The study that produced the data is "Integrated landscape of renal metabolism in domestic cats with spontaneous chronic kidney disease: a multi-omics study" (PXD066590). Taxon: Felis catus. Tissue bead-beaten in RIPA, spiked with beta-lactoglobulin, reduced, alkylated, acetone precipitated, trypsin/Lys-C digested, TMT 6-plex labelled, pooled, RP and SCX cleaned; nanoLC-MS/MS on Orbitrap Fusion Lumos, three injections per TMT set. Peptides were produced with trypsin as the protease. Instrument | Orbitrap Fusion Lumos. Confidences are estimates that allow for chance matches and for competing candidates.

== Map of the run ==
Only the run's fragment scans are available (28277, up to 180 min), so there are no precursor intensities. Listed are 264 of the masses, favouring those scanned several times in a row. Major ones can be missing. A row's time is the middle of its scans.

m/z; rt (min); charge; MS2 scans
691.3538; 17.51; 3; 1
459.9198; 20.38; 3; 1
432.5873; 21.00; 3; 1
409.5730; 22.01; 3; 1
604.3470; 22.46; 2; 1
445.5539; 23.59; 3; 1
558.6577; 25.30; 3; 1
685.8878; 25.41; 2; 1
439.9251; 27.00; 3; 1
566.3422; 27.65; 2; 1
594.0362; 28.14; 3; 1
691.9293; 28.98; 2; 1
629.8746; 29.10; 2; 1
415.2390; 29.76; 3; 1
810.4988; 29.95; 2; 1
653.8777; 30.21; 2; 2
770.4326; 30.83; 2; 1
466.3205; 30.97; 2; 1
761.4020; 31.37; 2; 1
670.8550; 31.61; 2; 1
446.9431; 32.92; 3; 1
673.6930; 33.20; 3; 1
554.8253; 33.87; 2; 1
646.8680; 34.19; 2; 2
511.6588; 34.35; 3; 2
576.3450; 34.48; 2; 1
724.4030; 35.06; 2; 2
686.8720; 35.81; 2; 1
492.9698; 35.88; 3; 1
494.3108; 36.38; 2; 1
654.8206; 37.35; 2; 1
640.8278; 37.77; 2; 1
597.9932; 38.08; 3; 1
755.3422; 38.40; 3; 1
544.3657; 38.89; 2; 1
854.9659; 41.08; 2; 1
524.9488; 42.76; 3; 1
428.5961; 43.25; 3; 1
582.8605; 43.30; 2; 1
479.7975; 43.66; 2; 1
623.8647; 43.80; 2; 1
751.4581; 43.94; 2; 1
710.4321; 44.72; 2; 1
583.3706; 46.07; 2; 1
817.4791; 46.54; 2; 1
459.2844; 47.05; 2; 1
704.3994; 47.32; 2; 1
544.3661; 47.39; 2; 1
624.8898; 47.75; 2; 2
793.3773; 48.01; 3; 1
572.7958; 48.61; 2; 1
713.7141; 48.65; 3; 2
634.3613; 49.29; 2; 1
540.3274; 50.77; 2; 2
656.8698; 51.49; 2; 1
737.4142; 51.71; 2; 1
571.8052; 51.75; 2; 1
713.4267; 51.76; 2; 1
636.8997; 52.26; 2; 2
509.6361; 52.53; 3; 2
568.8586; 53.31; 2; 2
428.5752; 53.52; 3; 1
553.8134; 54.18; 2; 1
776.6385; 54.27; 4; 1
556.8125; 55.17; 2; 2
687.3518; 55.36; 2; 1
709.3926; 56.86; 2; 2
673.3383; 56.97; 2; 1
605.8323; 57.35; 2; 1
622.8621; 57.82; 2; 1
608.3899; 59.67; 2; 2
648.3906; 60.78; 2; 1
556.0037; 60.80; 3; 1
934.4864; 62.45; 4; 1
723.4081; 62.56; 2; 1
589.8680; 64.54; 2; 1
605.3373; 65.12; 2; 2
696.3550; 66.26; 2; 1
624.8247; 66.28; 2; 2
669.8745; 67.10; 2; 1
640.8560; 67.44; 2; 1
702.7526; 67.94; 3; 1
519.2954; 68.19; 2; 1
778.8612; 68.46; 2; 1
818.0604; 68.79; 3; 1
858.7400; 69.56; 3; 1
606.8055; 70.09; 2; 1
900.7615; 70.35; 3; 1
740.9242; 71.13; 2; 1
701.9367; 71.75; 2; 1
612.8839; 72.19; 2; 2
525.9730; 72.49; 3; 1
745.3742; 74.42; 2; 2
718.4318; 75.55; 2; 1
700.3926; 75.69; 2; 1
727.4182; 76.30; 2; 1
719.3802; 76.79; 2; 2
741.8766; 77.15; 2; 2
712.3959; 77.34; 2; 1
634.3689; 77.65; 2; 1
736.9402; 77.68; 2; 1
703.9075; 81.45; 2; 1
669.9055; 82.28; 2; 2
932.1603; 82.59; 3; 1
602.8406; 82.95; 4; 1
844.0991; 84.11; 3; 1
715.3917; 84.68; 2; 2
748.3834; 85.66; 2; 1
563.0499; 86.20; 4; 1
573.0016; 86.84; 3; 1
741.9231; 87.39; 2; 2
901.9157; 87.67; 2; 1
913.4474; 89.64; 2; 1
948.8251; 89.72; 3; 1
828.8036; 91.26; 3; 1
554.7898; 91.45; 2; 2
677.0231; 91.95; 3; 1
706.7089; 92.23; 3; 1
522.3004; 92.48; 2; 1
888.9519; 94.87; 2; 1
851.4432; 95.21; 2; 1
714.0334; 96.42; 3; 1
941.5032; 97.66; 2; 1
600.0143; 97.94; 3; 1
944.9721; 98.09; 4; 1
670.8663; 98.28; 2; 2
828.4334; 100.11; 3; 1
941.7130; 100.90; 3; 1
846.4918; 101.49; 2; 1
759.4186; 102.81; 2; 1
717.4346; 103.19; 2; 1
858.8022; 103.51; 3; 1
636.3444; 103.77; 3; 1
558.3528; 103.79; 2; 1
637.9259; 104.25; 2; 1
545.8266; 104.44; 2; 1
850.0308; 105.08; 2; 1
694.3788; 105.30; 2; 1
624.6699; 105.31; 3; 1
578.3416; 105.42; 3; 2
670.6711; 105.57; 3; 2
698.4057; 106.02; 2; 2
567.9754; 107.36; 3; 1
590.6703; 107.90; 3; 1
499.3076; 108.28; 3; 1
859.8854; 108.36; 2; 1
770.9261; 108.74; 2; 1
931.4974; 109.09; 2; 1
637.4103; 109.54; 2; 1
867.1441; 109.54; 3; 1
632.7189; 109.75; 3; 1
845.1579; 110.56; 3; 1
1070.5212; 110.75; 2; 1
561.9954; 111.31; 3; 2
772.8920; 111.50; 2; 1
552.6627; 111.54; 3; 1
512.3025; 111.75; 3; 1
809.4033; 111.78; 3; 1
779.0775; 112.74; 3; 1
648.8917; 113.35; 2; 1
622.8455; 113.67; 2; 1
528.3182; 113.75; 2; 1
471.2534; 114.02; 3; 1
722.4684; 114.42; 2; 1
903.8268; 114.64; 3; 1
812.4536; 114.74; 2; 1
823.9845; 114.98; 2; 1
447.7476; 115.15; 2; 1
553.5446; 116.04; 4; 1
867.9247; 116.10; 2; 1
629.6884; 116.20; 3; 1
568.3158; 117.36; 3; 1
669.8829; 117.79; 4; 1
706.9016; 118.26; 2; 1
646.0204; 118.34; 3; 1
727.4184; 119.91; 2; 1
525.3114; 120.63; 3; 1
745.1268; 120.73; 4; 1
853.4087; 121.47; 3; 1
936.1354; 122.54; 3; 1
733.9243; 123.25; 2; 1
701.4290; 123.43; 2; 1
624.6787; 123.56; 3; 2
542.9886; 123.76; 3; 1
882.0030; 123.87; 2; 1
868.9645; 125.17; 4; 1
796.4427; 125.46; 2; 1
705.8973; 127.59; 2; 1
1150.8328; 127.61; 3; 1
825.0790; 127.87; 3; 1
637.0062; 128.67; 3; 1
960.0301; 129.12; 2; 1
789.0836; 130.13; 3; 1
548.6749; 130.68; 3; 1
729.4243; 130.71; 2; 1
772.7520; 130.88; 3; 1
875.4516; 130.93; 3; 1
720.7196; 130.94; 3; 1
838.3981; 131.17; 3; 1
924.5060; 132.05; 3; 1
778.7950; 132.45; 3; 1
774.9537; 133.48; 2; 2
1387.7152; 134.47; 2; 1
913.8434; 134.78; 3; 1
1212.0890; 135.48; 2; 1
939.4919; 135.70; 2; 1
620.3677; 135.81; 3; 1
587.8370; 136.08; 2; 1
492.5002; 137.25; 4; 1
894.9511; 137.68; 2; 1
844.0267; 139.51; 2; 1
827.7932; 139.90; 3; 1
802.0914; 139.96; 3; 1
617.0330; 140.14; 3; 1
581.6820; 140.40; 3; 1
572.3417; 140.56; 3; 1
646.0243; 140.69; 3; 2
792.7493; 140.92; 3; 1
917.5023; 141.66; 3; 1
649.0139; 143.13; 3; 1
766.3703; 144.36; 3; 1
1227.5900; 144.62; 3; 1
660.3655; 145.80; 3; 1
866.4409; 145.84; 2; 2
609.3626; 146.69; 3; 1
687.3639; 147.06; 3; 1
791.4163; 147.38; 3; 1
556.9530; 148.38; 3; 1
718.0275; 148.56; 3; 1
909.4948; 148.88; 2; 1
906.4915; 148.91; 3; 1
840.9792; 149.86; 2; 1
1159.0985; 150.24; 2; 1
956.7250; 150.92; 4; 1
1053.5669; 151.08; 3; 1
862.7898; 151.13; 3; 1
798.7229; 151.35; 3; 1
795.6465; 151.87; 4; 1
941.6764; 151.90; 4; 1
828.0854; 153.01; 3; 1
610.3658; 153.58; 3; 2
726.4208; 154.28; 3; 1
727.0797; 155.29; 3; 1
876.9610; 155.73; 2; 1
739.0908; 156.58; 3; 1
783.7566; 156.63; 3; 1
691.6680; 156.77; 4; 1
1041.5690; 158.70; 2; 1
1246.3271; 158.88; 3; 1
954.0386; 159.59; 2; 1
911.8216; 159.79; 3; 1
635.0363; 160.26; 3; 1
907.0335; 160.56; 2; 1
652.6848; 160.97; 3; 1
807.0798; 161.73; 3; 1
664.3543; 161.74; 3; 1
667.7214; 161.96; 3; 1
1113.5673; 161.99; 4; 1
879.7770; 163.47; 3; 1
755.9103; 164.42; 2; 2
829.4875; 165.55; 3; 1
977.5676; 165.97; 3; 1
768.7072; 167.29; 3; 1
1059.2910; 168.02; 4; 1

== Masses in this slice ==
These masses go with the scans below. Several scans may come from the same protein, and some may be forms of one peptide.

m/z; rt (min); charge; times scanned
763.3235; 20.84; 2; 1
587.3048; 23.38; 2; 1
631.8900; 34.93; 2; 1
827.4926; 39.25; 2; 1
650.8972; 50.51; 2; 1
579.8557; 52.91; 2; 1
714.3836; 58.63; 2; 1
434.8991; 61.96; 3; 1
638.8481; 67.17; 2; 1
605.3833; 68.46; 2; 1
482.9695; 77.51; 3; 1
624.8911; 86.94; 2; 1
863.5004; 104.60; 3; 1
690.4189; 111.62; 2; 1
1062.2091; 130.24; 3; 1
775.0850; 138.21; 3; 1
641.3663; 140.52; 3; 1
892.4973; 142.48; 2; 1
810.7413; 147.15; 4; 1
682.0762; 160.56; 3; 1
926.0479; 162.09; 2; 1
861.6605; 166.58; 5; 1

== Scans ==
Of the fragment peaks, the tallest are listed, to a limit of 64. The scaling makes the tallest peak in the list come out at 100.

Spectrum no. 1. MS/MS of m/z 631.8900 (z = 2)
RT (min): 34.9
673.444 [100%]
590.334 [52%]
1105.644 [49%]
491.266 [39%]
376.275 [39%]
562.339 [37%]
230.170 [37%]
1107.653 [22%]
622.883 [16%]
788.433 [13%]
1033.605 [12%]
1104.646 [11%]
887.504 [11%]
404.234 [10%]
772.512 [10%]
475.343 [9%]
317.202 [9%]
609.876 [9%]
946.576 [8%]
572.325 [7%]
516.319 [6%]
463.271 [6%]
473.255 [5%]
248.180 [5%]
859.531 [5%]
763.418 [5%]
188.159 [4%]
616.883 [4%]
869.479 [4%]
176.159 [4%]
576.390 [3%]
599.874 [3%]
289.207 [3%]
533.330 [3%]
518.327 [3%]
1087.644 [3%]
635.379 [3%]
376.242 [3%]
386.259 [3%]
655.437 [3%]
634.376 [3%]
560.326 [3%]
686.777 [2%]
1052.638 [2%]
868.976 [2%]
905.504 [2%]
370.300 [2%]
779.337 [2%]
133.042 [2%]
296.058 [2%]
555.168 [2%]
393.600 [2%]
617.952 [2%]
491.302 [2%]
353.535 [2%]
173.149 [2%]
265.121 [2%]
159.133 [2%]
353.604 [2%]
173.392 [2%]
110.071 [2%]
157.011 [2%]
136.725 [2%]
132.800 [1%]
Call: [TMT6plex]-SSSVPTVK[TMT6plex]
Reliability: 99%
Peaks accounted for:
* 376.275 = y1
* 475.343 = y2
* 576.390 = y3
* 673.444 = y4
* 772.512 = y5
* 946.576 = y7
* 317.202 = b1
* 404.234 = b2
* 491.266 = b3
* 590.334 = b4
* 788.433 = b6
* 887.504 = b7
* 655.437 = y4-H2O
* 473.255 = b3-H2O
* 572.325 = b4-H2O
* 289.207 = a1
* 376.242 = a2
* 463.271 = a3
* 562.339 = a4
* 622.883 = precursor-H2O^2+
* 230.170 = cleaved tag

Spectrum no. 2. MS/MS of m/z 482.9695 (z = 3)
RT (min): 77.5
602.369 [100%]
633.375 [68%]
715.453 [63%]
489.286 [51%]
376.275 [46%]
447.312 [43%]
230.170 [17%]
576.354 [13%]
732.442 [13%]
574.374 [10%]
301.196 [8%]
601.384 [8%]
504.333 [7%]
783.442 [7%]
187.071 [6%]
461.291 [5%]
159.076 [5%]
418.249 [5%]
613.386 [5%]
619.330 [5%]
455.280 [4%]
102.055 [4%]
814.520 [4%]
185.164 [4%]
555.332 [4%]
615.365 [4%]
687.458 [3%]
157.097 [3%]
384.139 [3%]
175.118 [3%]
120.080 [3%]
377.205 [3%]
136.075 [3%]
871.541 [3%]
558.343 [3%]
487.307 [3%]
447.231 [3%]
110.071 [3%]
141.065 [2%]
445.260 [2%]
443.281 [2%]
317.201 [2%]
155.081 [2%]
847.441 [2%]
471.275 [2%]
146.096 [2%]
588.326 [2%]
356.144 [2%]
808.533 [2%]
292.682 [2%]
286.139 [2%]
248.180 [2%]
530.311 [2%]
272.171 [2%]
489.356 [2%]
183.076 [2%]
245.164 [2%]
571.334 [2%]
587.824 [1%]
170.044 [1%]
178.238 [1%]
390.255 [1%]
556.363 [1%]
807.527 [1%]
Call: [TMT6plex]-STAILVGEAK[TMT6plex]
Reliability: 99%
Peaks accounted for:
* 376.275 = y1
* 447.312 = y2
* 576.354 = y3
* 633.375 = y4
* 732.442 = y5
* 317.201 = b1
* 418.249 = b2
* 489.286 = b3
* 602.369 = b4
* 715.453 = b5
* 814.520 = b6
* 871.541 = b7
* 558.343 = y3-H2O
* 615.365 = y4-H2O
* 471.275 = b3-H2O
* 390.255 = a2
* 461.291 = a3
* 574.374 = a4
* 687.458 = a5
* 157.097 = internal-VG
* 159.076 = internal-GE-CO
* 187.071 = internal-GE
* 286.139 = internal-VGE
* 102.055 = imm E
* 230.170 = cleaved tag

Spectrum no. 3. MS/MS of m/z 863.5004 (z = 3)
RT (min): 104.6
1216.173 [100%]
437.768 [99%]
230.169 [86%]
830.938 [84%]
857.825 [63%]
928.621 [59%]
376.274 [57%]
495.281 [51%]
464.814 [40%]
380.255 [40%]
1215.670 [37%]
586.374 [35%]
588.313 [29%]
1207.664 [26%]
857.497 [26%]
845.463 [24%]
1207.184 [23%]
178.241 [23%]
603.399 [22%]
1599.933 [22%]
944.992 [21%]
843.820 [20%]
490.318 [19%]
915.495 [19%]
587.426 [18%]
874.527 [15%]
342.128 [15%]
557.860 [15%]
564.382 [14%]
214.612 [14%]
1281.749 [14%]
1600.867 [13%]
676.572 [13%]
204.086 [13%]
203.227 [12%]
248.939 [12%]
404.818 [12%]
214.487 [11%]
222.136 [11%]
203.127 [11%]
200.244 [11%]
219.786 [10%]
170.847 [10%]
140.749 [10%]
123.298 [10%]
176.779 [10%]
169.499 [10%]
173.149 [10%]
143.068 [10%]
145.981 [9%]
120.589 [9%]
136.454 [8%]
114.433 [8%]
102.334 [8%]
Call: [TMT6plex]-K[TMT6plex]ILDSVGIEADDDRLNK[TMT6plex]
Reliability: 99%
Peaks accounted for:
* 376.274 = y1
* 490.318 = y2
* 603.399 = y3
* 380.255 = y4^2+
* 874.527 = y5
* 437.768 = y5^2+
* 495.281 = y6^2+
* 588.313 = y8^2+
* 830.938 = y13^2+
* 944.992 = y15^2+
* 587.426 = b1
* 928.621 = b4
* 464.814 = b4^2+
* 557.860 = b6^2+
* 586.374 = b7^2+
* 1599.933 = b11
* 915.495 = b13^2+
* 857.497 = precursor-H2O^3+
* 857.825 = precursor-NH3^3+
* 230.169 = cleaved tag

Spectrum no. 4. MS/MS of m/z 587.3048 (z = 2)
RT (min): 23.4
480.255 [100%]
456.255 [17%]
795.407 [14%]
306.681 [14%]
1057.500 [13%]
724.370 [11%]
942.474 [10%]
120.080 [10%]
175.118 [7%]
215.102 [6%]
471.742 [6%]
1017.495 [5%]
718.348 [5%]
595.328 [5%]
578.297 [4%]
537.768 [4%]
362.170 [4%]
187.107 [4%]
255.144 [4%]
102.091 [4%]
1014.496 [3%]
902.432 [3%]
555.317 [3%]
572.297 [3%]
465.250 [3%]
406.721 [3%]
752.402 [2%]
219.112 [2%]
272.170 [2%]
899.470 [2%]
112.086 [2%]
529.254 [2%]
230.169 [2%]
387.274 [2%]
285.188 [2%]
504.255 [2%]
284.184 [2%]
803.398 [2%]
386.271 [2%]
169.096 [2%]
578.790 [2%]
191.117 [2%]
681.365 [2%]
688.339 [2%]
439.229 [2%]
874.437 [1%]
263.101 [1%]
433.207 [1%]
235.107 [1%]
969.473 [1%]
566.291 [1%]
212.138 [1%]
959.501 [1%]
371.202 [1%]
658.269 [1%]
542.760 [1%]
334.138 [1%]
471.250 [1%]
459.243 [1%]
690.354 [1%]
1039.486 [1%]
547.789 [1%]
Call: VDFAERPSPR
Reliability: 99%
Peaks accounted for:
* 175.118 = y1
* 272.170 = y2
* 456.255 = y4
* 306.681 = y5^2+
* 371.202 = y6^2+
* 406.721 = y7^2+
* 959.501 = y8
* 480.255 = y8^2+
* 537.768 = y9^2+
* 215.102 = b2
* 362.170 = b3
* 433.207 = b4
* 718.348 = b6
* 902.432 = b8
* 255.144 = y2-NH3
* 439.229 = y4-NH3
* 595.328 = y5-NH3
* 724.370 = y6-NH3
* 795.407 = y7-NH3
* 942.474 = y8-NH3
* 471.250 = y8-H2O^2+
* 471.742 = y8-NH3^2+
* 1057.500 = y9-NH3
* 529.254 = y9-NH3^2+
* 187.107 = a2
* 690.354 = a6
* 874.437 = a8
* 578.297 = precursor-H2O^2+
* 578.790 = precursor-NH3^2+
* 191.117 = internal-FA-CO
* 219.112 = internal-FA
* 235.107 = internal-DF-CO
* 263.101 = internal-DF
* 334.138 = internal-DFA
* 504.255 = internal-FAER
* 112.086 = imm R-NH3
* 120.080 = imm F

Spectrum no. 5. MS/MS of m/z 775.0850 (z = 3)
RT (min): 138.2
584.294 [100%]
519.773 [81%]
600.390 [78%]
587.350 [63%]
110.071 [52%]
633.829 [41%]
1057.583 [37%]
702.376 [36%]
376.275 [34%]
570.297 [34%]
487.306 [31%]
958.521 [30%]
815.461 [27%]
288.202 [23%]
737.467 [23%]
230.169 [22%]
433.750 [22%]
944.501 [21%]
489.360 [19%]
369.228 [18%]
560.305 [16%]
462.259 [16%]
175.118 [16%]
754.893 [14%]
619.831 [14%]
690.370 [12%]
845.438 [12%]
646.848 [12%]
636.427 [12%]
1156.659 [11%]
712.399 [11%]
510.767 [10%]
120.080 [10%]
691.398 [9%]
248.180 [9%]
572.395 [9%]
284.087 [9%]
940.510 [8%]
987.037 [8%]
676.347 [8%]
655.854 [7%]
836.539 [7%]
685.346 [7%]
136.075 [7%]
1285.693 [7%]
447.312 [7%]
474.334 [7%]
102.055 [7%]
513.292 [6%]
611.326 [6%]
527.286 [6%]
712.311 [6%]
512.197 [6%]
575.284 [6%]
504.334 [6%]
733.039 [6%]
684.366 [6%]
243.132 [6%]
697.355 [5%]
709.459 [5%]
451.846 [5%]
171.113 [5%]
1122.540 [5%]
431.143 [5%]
Call: [TMT6plex]-SGLLHEGDEVLEIN[Deamidated]GIEIR
Reliability: 99%
Peaks accounted for:
* 175.118 = y1
* 288.202 = y2
* 587.350 = y5
* 702.376 = y6
* 815.461 = y7
* 944.501 = y8
* 1057.583 = y9
* 1156.659 = y10
* 1285.693 = y11
* 487.306 = b3
* 600.390 = b4
* 369.228 = b5^2+
* 433.750 = b6^2+
* 462.259 = b7^2+
* 519.773 = b8^2+
* 584.294 = b9^2+
* 633.829 = b10^2+
* 690.370 = b11^2+
* 754.893 = b12^2+
* 684.366 = y6-H2O
* 685.346 = y6-NH3
* 510.767 = b8-H2O^2+
* 575.284 = b9-H2O^2+
* 572.395 = a4
* 171.113 = internal-GL
* 243.132 = internal-LE
* 431.143 = internal-EGDE
* 102.055 = imm E
* 110.071 = imm H
* 230.169 = cleaved tag

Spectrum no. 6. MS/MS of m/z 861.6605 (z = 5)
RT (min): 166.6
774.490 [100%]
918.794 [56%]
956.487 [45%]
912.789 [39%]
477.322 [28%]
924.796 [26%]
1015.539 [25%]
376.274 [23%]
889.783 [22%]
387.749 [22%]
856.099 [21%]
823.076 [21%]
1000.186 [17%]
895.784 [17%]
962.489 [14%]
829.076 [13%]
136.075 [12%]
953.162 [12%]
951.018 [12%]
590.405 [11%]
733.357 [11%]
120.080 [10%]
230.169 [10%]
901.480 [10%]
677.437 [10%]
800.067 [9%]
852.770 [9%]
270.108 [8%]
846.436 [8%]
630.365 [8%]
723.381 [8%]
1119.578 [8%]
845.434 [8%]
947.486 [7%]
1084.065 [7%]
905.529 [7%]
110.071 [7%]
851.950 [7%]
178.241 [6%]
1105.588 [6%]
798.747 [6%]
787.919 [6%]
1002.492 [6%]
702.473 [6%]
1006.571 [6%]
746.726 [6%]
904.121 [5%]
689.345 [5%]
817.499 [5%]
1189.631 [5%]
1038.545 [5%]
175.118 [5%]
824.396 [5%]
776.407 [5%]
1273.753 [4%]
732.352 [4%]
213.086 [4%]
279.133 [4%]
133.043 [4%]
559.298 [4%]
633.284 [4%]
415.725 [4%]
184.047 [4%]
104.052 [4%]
Call: [TMT6plex]-TLADAEGDVFRGLQVVEHAC[Carbamidomethyl]SVTSLLLGETMPSITK[TMT6plex] at M+1
Reliability: 99%
Peaks accounted for:
* 376.274 = y1
* 477.322 = y2
* 590.405 = y3
* 677.437 = y4
* 774.490 = y5
* 387.749 = y5^2+
* 905.529 = y6
* 1006.571 = y7
* 630.365 = b4
* 1002.492 = b8
* 787.919 = b13^2+
* 851.950 = b14^2+
* 901.480 = b15^2+
* 951.018 = b16^2+
* 1015.539 = b17^2+
* 1084.065 = b18^2+
* 1119.578 = b19^2+
* 746.726 = b19^3+
* 800.067 = b20^3+
* 829.076 = b21^3+
* 895.784 = b23^3+
* 924.796 = b24^3+
* 962.489 = b25^3+
* 1000.186 = b26^3+
* 104.052 = imm M
* 110.071 = imm H
* 120.080 = imm F
* 133.043 = imm C(cam)
* 230.169 = cleaved tag

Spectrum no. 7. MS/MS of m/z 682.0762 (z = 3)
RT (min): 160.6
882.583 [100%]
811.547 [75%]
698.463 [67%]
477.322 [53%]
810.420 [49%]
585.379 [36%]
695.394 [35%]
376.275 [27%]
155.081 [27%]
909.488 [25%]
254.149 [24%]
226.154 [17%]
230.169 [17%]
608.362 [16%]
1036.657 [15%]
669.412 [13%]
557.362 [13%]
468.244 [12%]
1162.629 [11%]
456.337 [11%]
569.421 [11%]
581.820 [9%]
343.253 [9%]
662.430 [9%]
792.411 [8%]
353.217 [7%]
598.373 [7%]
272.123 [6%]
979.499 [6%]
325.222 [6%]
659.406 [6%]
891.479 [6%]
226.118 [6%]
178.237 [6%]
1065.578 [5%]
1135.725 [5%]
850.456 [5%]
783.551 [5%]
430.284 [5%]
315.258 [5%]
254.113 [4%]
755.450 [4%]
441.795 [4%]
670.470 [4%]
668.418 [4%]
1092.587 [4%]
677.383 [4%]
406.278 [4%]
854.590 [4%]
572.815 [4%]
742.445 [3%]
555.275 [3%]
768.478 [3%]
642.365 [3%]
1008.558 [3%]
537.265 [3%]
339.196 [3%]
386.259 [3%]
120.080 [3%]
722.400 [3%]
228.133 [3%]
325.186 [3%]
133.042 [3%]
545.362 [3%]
Call: [TMT6plex]-ILELLAPGVVDSMTK[TMT6plex]
Reliability: 99%
Peaks accounted for:
* 376.275 = y1
* 477.322 = y2
* 608.362 = y3
* 695.394 = y4
* 810.420 = y5
* 909.488 = y6
* 1008.558 = y7
* 1065.578 = y8
* 1162.629 = y9
* 581.820 = y9^2+
* 343.253 = b1
* 456.337 = b2
* 585.379 = b3
* 698.463 = b4
* 811.547 = b5
* 882.583 = b6
* 1036.657 = b8
* 1135.725 = b9
* 677.383 = y4-H2O
* 339.196 = y4-H2O^2+
* 792.411 = y5-H2O
* 891.479 = y6-H2O
* 572.815 = y9-H2O^2+
* 315.258 = a1
* 670.470 = a4
* 783.551 = a5
* 854.590 = a6
* 155.081 = internal-PG
* 226.118 = internal-APG
* 254.149 = internal-PGV
* 325.186 = internal-APGV
* 353.217 = internal-PGVV
* 468.244 = internal-PGVVD
* 555.275 = internal-PGVVDS
* 230.169 = cleaved tag

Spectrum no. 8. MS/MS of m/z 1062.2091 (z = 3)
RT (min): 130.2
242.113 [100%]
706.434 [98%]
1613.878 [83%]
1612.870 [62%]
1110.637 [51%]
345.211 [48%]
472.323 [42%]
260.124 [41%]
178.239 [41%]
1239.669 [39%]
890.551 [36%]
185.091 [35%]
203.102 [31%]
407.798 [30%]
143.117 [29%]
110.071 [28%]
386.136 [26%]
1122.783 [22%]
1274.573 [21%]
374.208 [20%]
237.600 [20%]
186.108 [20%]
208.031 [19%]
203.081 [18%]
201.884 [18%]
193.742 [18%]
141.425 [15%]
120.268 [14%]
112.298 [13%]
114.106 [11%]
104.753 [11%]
Call: unassigned

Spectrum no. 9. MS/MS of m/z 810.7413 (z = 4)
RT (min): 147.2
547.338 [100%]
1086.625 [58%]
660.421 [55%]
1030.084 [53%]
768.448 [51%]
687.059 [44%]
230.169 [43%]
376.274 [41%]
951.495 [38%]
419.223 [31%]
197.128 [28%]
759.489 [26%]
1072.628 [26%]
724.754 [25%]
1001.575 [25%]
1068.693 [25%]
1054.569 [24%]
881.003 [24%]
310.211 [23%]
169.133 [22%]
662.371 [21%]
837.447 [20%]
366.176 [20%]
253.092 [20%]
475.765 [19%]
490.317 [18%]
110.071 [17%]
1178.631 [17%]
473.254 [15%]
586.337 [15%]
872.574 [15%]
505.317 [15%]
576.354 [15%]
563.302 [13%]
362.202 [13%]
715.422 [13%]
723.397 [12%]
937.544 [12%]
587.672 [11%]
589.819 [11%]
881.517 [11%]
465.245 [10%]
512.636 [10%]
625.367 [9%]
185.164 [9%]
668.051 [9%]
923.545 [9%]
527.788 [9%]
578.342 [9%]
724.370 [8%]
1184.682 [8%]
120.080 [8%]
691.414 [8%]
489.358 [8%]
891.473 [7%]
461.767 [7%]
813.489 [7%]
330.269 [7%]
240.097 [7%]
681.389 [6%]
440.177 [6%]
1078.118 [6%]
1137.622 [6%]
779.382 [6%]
Call: [TMT6plex]-NELHNLLDK[TMT6plex]PQLQGIPVLVLGNK[TMT6plex]
Reliability: 99%
Peaks accounted for:
* 376.274 = y1
* 490.317 = y2
* 547.338 = y3
* 660.421 = y4
* 759.489 = y5
* 872.574 = y6
* 1068.693 = y8
* 473.254 = b2
* 586.337 = b3
* 723.397 = b4
* 362.202 = b4^2+
* 419.223 = b5^2+
* 475.765 = b6^2+
* 1178.631 = b8
* 589.819 = b8^2+
* 768.448 = b9^2+
* 512.636 = b9^3+
* 881.003 = b11^2+
* 587.672 = b11^3+
* 937.544 = b12^2+
* 625.367 = b12^3+
* 1001.575 = b13^2+
* 668.051 = b13^3+
* 1030.084 = b14^2+
* 687.059 = b14^3+
* 1086.625 = b15^2+
* 724.754 = b15^3+
* 1184.682 = b17^2+
* 1078.118 = b15-NH3^2+
* 169.133 = internal-PV-CO
* 197.128 = internal-PV
* 310.211 = internal-IPV
* 110.071 = imm H
* 230.169 = cleaved tag

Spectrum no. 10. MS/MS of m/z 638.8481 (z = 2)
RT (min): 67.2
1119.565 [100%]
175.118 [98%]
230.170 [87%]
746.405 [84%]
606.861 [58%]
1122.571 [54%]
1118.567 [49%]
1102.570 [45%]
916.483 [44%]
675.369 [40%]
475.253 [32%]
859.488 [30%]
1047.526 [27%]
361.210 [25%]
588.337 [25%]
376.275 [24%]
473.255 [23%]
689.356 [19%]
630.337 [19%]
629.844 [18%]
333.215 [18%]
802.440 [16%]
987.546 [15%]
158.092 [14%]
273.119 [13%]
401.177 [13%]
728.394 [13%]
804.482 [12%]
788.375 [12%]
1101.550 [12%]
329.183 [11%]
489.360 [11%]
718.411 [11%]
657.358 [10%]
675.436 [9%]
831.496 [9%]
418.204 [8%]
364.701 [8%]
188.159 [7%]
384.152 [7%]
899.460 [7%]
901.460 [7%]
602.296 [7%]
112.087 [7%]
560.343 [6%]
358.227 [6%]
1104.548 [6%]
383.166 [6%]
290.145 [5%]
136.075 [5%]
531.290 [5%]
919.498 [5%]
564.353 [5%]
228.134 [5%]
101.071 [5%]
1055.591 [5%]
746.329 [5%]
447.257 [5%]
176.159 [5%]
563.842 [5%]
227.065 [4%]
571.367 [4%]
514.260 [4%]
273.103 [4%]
Call: [TMT6plex]-MNLSAIQDR
Reliability: 99%
Peaks accounted for:
* 175.118 = y1
* 290.145 = y2
* 418.204 = y3
* 531.290 = y4
* 689.356 = y6
* 802.440 = y7
* 916.483 = y8
* 361.210 = b1
* 475.253 = b2
* 588.337 = b3
* 675.369 = b4
* 746.405 = b5
* 859.488 = b6
* 987.546 = b7
* 1102.570 = b8
* 158.092 = y1-NH3
* 273.119 = y2-NH3
* 401.177 = y3-NH3
* 514.260 = y4-NH3
* 899.460 = y8-NH3
* 657.358 = b4-H2O
* 728.394 = b5-H2O
* 333.215 = a1
* 447.257 = a2
* 560.343 = a3
* 718.411 = a5
* 831.496 = a6
* 629.844 = precursor-H2O^2+
* 630.337 = precursor-NH3^2+
* 228.134 = internal-NL
* 101.071 = imm Q
* 112.087 = imm R-NH3
* 230.170 = cleaved tag

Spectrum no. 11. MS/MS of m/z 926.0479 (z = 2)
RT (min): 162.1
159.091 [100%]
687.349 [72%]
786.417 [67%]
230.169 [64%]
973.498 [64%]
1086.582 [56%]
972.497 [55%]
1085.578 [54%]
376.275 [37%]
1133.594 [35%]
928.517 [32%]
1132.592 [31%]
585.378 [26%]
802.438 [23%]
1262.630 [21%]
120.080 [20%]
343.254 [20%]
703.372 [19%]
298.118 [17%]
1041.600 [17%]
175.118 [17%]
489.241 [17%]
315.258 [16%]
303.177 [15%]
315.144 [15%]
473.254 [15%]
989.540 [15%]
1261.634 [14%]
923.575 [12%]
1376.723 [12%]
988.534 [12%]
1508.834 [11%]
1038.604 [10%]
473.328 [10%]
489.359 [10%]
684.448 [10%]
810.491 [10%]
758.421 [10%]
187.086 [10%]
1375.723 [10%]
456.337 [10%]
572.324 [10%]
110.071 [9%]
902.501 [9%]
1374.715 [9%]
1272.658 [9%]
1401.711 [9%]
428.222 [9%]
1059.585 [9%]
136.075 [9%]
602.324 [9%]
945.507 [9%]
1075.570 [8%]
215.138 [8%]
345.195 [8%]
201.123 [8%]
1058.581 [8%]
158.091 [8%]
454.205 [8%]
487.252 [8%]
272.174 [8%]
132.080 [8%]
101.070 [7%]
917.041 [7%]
Call: [TMT6plex]-ILEVEDLFSSLK[TMT6plex]
Reliability: 99%
Peaks accounted for:
* 376.275 = y1
* 489.359 = y2
* 810.491 = y5
* 923.575 = y6
* 1038.604 = y7
* 1508.834 = y11
* 343.254 = b1
* 456.337 = b2
* 585.378 = b3
* 684.448 = b4
* 928.517 = b6
* 1041.600 = b7
* 315.258 = a1
* 917.041 = precursor-H2O^2+
* 120.080 = imm F
* 230.169 = cleaved tag

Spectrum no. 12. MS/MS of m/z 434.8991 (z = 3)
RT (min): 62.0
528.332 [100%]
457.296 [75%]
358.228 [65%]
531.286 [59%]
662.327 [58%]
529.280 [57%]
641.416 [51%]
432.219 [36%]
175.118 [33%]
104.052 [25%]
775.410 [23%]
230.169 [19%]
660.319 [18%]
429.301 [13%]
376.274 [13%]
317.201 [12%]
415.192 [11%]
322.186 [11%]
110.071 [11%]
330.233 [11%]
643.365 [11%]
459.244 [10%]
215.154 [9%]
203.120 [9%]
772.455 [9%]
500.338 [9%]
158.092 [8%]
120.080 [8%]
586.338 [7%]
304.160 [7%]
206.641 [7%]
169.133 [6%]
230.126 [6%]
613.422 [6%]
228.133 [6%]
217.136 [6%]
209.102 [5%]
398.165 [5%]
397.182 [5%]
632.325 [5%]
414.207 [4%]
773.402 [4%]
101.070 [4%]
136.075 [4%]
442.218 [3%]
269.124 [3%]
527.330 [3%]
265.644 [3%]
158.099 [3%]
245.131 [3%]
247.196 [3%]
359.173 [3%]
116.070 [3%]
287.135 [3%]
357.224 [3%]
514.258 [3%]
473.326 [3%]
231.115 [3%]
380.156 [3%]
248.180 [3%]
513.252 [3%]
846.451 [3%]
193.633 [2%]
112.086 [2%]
Call: [TMT6plex]-SPDMLAHFR
Reliability: 99%
Peaks accounted for:
* 175.118 = y1
* 322.186 = y2
* 459.244 = y3
* 230.126 = y3^2+
* 265.644 = y4^2+
* 643.365 = y5
* 317.201 = b1
* 529.280 = b3
* 660.319 = b4
* 773.402 = b5
* 158.092 = y1-NH3
* 442.218 = y3-NH3
* 513.252 = y4-NH3
* 632.325 = a4
* 104.052 = imm M
* 110.071 = imm H
* 112.086 = imm R-NH3
* 120.080 = imm F
* 230.169 = cleaved tag

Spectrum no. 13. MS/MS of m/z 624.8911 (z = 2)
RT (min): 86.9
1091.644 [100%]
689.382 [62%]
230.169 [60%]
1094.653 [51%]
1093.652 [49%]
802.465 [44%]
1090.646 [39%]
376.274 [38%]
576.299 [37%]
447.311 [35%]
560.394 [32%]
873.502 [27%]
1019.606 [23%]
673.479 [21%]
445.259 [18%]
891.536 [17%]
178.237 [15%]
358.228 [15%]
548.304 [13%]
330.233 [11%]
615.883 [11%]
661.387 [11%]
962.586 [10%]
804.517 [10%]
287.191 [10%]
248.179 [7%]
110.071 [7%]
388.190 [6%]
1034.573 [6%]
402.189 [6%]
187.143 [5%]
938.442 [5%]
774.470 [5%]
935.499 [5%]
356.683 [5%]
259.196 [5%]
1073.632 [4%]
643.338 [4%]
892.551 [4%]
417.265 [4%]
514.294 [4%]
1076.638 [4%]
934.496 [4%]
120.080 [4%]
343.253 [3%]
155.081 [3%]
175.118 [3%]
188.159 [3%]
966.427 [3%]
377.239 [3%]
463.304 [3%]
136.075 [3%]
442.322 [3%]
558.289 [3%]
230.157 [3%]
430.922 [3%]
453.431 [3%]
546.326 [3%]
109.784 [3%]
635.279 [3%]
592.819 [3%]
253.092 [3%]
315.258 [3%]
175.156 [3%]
Call: [TMT6plex]-GASMLLAK[TMT6plex]
Reliability: 99%
Peaks accounted for:
* 376.274 = y1
* 447.311 = y2
* 560.394 = y3
* 673.479 = y4
* 804.517 = y5
* 962.586 = y7
* 287.191 = b1
* 358.228 = b2
* 445.259 = b3
* 576.299 = b4
* 689.382 = b5
* 802.465 = b6
* 873.502 = b7
* 558.289 = b4-H2O
* 259.196 = a1
* 330.233 = a2
* 417.265 = a3
* 548.304 = a4
* 661.387 = a5
* 774.470 = a6
* 615.883 = precursor-H2O^2+
* 230.169 = cleaved tag

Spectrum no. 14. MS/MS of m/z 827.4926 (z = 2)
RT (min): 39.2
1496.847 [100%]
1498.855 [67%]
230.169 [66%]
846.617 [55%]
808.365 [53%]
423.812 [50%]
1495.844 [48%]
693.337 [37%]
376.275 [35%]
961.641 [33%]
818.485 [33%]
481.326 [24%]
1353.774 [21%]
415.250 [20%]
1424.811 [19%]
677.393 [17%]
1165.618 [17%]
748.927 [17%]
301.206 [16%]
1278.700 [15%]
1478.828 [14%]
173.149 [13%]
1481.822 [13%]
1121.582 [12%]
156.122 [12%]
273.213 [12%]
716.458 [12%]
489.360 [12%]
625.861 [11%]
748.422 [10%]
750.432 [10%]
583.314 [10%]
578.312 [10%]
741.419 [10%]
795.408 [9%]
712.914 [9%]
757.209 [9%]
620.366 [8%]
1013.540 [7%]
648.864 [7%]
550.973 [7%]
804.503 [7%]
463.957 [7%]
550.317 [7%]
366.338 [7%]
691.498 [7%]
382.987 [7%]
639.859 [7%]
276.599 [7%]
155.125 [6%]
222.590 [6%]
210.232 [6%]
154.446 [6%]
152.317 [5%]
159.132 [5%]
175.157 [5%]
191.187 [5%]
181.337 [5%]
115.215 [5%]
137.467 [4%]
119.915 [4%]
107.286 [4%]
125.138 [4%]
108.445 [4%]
Call: [TMT6plex]-ANYDDK[TMT6plex]LK[TMT6plex]
Reliability: 99%
Peaks accounted for:
* 376.275 = y1
* 489.360 = y2
* 846.617 = y3
* 961.641 = y4
* 481.326 = y4^2+
* 620.366 = y6^2+
* 1353.774 = y7
* 677.393 = y7^2+
* 301.206 = b1
* 415.250 = b2
* 578.312 = b3
* 693.337 = b4
* 808.365 = b5
* 1165.618 = b6
* 583.314 = b6^2+
* 1278.700 = b7
* 639.859 = b7^2+
* 273.213 = a1
* 550.317 = a3
* 818.485 = precursor-H2O^2+
* 230.169 = cleaved tag

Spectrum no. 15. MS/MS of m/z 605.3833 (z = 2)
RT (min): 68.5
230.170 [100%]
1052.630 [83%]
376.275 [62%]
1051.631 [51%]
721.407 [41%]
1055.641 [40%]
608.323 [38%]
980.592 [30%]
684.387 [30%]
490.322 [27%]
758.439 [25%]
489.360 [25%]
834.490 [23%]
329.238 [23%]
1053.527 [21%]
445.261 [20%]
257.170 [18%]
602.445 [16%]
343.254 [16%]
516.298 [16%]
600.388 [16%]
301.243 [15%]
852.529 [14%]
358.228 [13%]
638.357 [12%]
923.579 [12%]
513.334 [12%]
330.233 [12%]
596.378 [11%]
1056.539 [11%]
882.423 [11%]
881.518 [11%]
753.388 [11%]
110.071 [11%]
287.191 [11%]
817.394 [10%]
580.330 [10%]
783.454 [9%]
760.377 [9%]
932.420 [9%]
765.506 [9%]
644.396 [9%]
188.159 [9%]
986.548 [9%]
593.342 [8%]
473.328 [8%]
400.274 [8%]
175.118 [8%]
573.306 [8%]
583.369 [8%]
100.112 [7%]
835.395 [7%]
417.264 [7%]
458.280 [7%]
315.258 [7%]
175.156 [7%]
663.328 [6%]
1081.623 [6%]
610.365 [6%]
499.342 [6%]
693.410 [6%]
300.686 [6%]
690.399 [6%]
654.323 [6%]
Call: [TMT6plex]-GASYILK[TMT6plex]
Reliability: 99%
Peaks accounted for:
* 376.275 = y1
* 489.360 = y2
* 602.445 = y3
* 765.506 = y4
* 923.579 = y6
* 287.191 = b1
* 358.228 = b2
* 445.261 = b3
* 608.323 = b4
* 721.407 = b5
* 834.490 = b6
* 330.233 = a2
* 417.264 = a3
* 580.330 = a4
* 693.410 = a5
* 596.378 = precursor-H2O^2+
* 230.170 = cleaved tag

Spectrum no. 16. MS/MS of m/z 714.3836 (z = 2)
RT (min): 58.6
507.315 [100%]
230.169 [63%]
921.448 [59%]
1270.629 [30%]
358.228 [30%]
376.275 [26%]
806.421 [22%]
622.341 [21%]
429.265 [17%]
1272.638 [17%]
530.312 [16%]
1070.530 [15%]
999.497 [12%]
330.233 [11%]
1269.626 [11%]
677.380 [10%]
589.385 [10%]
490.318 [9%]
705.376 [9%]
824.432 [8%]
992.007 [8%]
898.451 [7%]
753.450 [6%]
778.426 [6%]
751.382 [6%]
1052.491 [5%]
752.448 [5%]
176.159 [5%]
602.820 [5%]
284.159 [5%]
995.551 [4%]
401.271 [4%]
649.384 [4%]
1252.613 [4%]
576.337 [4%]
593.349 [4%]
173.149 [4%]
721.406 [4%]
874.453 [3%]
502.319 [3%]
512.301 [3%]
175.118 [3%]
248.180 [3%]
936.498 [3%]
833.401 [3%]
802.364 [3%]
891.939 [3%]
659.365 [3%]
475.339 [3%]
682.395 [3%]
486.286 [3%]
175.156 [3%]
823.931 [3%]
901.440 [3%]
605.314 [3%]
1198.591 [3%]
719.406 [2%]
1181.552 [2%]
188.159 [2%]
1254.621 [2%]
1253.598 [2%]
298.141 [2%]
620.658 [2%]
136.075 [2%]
Call: [TMT6plex]-QATFEN[Deamidated]MK[TMT6plex]
Reliability: 99%
Peaks accounted for:
* 376.275 = y1
* 507.315 = y2
* 622.341 = y3
* 751.382 = y4
* 898.451 = y5
* 999.497 = y6
* 1070.530 = y7
* 358.228 = b1
* 429.265 = b2
* 530.312 = b3
* 677.380 = b4
* 806.421 = b5
* 921.448 = b6
* 1052.491 = b7
* 605.314 = y3-NH3
* 512.301 = b3-H2O
* 659.365 = b4-H2O
* 330.233 = a1
* 401.271 = a2
* 502.319 = a3
* 649.384 = a4
* 778.426 = a5
* 705.376 = precursor-H2O^2+
* 230.169 = cleaved tag

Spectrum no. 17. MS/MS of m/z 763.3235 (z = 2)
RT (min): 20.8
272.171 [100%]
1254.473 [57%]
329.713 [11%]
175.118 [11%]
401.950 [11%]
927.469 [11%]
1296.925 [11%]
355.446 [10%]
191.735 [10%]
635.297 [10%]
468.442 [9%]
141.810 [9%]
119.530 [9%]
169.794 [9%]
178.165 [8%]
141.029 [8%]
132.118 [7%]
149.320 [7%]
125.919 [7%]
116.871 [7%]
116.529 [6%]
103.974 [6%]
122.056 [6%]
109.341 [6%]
Call: [TMT6plex]-SGC[Carbamidomethyl]TPC[Carbamidomethyl]SC[Carbamidomethyl]DPR
Reliability: 65%
Not ruled out: something else [35%]
Peaks accounted for:
* 175.118 = y1
* 272.171 = y2
* 635.297 = b4
* 1254.473 = b9

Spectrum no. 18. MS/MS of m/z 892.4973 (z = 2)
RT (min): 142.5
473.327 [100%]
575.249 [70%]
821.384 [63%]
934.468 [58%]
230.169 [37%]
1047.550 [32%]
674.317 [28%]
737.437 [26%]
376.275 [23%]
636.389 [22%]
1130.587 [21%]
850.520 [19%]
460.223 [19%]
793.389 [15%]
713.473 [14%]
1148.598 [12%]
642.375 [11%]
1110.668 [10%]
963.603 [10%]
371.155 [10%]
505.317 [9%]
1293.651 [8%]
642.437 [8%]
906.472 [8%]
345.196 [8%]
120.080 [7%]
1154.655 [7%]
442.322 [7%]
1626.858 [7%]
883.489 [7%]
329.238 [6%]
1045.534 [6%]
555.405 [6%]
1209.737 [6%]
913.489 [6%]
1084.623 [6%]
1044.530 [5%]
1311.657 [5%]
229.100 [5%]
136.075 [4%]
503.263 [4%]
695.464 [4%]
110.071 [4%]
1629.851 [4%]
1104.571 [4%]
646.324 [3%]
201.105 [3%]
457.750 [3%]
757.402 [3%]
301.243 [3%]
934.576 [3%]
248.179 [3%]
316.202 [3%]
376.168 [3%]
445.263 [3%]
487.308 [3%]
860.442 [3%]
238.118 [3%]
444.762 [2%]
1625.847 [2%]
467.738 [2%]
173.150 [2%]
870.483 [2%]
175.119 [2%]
Call: [TMT6plex]-DDDVFIITYPK[TMT6plex]
Reliability: 99%
Peaks accounted for:
* 376.275 = y1
* 473.327 = y2
* 636.389 = y3
* 737.437 = y4
* 850.520 = y5
* 963.603 = y6
* 1110.668 = y7
* 1209.737 = y8
* 345.196 = b1
* 460.223 = b2
* 575.249 = b3
* 674.317 = b4
* 821.384 = b5
* 934.468 = b6
* 1047.550 = b7
* 1148.598 = b8
* 1311.657 = b9
* 1130.587 = b8-H2O
* 1293.651 = b9-H2O
* 646.324 = a4
* 793.389 = a5
* 906.472 = a6
* 883.489 = precursor-H2O^2+
* 120.080 = imm F
* 136.075 = imm Y
* 230.169 = cleaved tag

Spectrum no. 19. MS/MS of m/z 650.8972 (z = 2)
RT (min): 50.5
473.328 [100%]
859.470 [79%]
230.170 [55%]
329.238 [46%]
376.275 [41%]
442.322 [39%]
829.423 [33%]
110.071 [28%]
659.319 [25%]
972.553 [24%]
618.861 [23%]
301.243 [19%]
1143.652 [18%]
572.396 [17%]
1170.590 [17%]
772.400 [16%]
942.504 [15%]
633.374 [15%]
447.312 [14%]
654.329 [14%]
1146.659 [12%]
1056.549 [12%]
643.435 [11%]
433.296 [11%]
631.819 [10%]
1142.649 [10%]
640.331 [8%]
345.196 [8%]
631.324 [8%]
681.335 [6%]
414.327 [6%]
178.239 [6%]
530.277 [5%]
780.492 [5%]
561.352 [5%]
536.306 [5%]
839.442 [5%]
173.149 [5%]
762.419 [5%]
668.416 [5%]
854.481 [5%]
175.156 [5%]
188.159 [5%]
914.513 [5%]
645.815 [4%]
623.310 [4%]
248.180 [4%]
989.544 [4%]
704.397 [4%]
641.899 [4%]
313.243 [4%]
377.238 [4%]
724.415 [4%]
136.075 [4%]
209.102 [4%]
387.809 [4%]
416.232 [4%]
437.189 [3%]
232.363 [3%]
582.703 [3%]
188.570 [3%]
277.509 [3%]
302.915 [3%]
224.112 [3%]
Call: [TMT6plex]-VLPEGEAK[TMT6plex]
Reliability: 99%
Peaks accounted for:
* 376.275 = y1
* 447.312 = y2
* 633.374 = y4
* 762.419 = y5
* 859.470 = y6
* 972.553 = y7
* 329.238 = b1
* 442.322 = b2
* 668.416 = b4
* 854.481 = b6
* 301.243 = a1
* 414.327 = a2
* 230.170 = cleaved tag

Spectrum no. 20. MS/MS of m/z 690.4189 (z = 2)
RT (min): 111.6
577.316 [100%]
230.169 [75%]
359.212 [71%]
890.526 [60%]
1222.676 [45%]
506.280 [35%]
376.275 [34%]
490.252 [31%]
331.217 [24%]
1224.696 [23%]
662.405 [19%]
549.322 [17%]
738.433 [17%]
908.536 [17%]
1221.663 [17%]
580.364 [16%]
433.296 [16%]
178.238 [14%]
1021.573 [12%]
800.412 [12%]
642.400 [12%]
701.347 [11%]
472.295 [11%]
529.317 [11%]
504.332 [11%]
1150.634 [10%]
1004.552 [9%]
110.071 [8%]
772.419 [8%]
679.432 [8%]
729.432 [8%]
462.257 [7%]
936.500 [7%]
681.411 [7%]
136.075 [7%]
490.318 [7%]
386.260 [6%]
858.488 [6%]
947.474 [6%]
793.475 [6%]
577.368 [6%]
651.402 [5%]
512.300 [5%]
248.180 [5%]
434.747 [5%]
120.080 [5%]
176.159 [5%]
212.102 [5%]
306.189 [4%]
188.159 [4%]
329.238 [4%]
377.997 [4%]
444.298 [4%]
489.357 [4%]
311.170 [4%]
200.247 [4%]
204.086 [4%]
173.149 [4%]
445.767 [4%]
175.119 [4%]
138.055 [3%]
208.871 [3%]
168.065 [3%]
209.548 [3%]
Call: [TMT6plex]-ELGLSFQK[TMT6plex]
Reliability: 99%
Peaks accounted for:
* 376.275 = y1
* 504.332 = y2
* 651.402 = y3
* 738.433 = y4
* 908.536 = y6
* 359.212 = b1
* 472.295 = b2
* 529.317 = b3
* 642.400 = b4
* 729.432 = b5
* 1004.552 = b7
* 890.526 = y6-H2O
* 445.767 = y6-H2O^2+
* 858.488 = b6-H2O
* 331.217 = a1
* 444.298 = a2
* 681.411 = precursor-H2O^2+
* 120.080 = imm F
* 230.169 = cleaved tag
Looks chimeric with: [TMT6plex]-EMPNVFGK[TMT6plex]/2 at m/z 690.39, with y2 433.296, b2 490.252, y3 580.364, y4 679.432, b4 701.347, y5 793.475, b5 800.412, y7 1021.573

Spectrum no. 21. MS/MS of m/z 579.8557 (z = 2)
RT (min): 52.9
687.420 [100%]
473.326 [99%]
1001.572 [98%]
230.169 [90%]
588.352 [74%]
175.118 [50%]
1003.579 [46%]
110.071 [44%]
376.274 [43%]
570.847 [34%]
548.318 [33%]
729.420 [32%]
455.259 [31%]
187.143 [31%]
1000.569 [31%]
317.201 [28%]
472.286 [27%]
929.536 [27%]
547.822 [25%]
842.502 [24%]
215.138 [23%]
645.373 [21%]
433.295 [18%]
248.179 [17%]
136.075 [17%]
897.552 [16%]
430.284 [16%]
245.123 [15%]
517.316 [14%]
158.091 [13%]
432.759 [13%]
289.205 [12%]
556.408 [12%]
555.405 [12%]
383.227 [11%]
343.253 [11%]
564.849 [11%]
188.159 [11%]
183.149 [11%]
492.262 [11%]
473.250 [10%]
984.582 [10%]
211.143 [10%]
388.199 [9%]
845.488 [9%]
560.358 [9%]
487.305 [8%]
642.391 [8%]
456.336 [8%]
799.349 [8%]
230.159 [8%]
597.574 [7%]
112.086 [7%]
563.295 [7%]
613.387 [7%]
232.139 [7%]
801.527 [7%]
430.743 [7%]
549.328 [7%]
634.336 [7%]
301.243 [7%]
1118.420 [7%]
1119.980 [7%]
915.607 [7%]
Call: [TMT6plex]-SISAVPISR
Reliability: 99%
Peaks accounted for:
* 175.118 = y1
* 472.286 = y4
* 642.391 = y6
* 729.420 = y7
* 842.502 = y8
* 317.201 = b1
* 430.284 = b2
* 517.316 = b3
* 588.352 = b4
* 687.420 = b5
* 897.552 = b7
* 984.582 = b8
* 158.091 = y1-NH3
* 245.123 = y2-NH3
* 455.259 = y4-NH3
* 289.205 = a1
* 560.358 = a4
* 570.847 = precursor-H2O^2+
* 112.086 = imm R-NH3
* 230.169 = cleaved tag

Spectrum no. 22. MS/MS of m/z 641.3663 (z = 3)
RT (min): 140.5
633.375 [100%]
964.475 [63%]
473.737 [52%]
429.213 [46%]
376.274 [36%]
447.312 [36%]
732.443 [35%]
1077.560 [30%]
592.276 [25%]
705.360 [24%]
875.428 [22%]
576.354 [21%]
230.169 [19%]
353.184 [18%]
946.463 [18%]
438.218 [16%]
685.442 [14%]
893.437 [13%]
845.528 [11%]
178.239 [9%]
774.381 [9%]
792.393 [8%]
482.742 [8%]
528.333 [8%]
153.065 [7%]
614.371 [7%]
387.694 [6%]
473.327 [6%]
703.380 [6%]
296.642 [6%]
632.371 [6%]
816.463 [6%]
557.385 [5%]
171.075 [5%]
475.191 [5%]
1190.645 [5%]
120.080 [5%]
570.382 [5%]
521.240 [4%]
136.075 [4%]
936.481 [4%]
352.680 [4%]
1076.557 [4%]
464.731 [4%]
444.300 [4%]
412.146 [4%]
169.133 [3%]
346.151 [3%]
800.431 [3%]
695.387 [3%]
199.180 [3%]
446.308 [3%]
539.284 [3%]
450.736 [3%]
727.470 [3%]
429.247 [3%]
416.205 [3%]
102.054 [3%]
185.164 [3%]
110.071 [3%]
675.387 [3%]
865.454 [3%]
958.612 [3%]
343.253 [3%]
Compared with scan 2, the neutral mass is about 475.19 Da heavier. Recurring here: scan 2's y1, y2, y3, y4 and y5. Moved by the same mass: that scan's b1 to 792.393 (b5 here), b2 to 893.437 (b6 here), b3 to 964.475 (b7 here), b4 to 1077.560 (b8 here), b5 to 1190.645 (b9 here).
Call: [TMT6plex]-C[Carbamidomethyl]MALSTAILVGEAK[TMT6plex]
Reliability: 99%
Peaks accounted for:
* 376.274 = y1
* 447.312 = y2
* 576.354 = y3
* 633.375 = y4
* 732.443 = y5
* 845.528 = y6
* 958.612 = y7
* 521.240 = b2
* 592.276 = b3
* 705.360 = b4
* 792.393 = b5
* 893.437 = b6
* 964.475 = b7
* 1077.560 = b8
* 1190.645 = b9
* 774.381 = b5-H2O
* 875.428 = b6-H2O
* 946.463 = b7-H2O
* 936.481 = a7
* 102.054 = imm E
* 230.169 = cleaved tag

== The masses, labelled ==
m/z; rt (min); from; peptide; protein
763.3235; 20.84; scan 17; [TMT6plex]-SGC[Carbamidomethyl]TPC[Carbamidomethyl]SC[Carbamidomethyl]DPR (uncertain); AGRN, if the peptide is right
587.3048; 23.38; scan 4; VDFAERPSPR; Sulfotransferase (A0ABI7XJ22)
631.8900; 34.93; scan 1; [TMT6plex]-SSSVPTVK[TMT6plex]; ALDH6A1
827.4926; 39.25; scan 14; [TMT6plex]-ANYDDK[TMT6plex]LK[TMT6plex]; Sulfotransferase (A0ABI7XJ22)
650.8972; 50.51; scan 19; [TMT6plex]-VLPEGEAK[TMT6plex]; AGRN
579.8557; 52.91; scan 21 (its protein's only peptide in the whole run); [TMT6plex]-SISAVPISR; RARS2 (rests on one peptide)
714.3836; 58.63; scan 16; [TMT6plex]-QATFEN[Deamidated]MK[TMT6plex]; Sulfotransferase (A0ABI7XJ22)
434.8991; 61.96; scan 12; [TMT6plex]-SPDMLAHFR; AP1G1
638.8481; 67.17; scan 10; [TMT6plex]-MNLSAIQDR; ARL8B
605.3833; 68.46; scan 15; [TMT6plex]-GASYILK[TMT6plex]; SERPINB1
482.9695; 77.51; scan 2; [TMT6plex]-STAILVGEAK[TMT6plex]; ALDH6A1
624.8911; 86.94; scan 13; [TMT6plex]-GASMLLAK[TMT6plex]; ALDH6A1
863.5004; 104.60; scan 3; [TMT6plex]-K[TMT6plex]ILDSVGIEADDDRLNK[TMT6plex]; RPLP2
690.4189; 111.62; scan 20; [TMT6plex]-ELGLSFQK[TMT6plex]; PALS1
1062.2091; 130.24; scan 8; unknown; -
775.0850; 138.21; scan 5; [TMT6plex]-SGLLHEGDEVLEIN[Deamidated]GIEIR; PALS1
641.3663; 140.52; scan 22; [TMT6plex]-C[Carbamidomethyl]MALSTAILVGEAK[TMT6plex]; ALDH6A1
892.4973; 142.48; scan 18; [TMT6plex]-DDDVFIITYPK[TMT6plex]; Sulfotransferase (A0ABI7XJ22)
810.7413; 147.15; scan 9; [TMT6plex]-NELHNLLDK[TMT6plex]PQLQGIPVLVLGNK[TMT6plex]; ARL8B
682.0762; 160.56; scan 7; [TMT6plex]-ILELLAPGVVDSMTK[TMT6plex]; SERPINB1
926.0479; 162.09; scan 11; [TMT6plex]-ILEVEDLFSSLK[TMT6plex]; PALS1
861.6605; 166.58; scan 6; [TMT6plex]-TLADAEGDVFRGLQVVEHAC[Carbamidomethyl]SVTSLLLGETMPSITK[TMT6plex] at M+1; ALDH6A1

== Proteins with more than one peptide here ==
- Scans 1, 2, 6, 13 and 22: 5 peptides of methylmalonate-semialdehyde dehydrogenase (CoA acylating) (ALDH6A1, A0ABI8AAA9). These scans cover residues 69-76, 165-200, 251-258 and 352-365 of its 570 residues.
- Scans 4, 14, 16 and 18: 4 peptides of Sulfotransferase (LOC101091113, A0ABI7XJ22). These scans cover residues 53-63, 104-113, 235-242 and 247-254 of its 308 residues.
- Scans 5, 11 and 20: 3 peptides of Protein PALS1 (PALS1, A0ABI8AA53). These scans cover residues 121-132, 292-310 and 368-375 of its 675 residues.
- Scans 7 and 15: 2 peptides of Serpin domain-containing protein (SERPINB1, A0ABI7ZJH1). These scans cover residues 157-163 and 220-234 of its 469 residues.
- Scans 9 and 10: 2 peptides of ADP-ribosylation factor-like protein 8B (ARL8B, A0ABI7W4C8). These scans cover residues 109-131 and 147-155 of its 186 residues.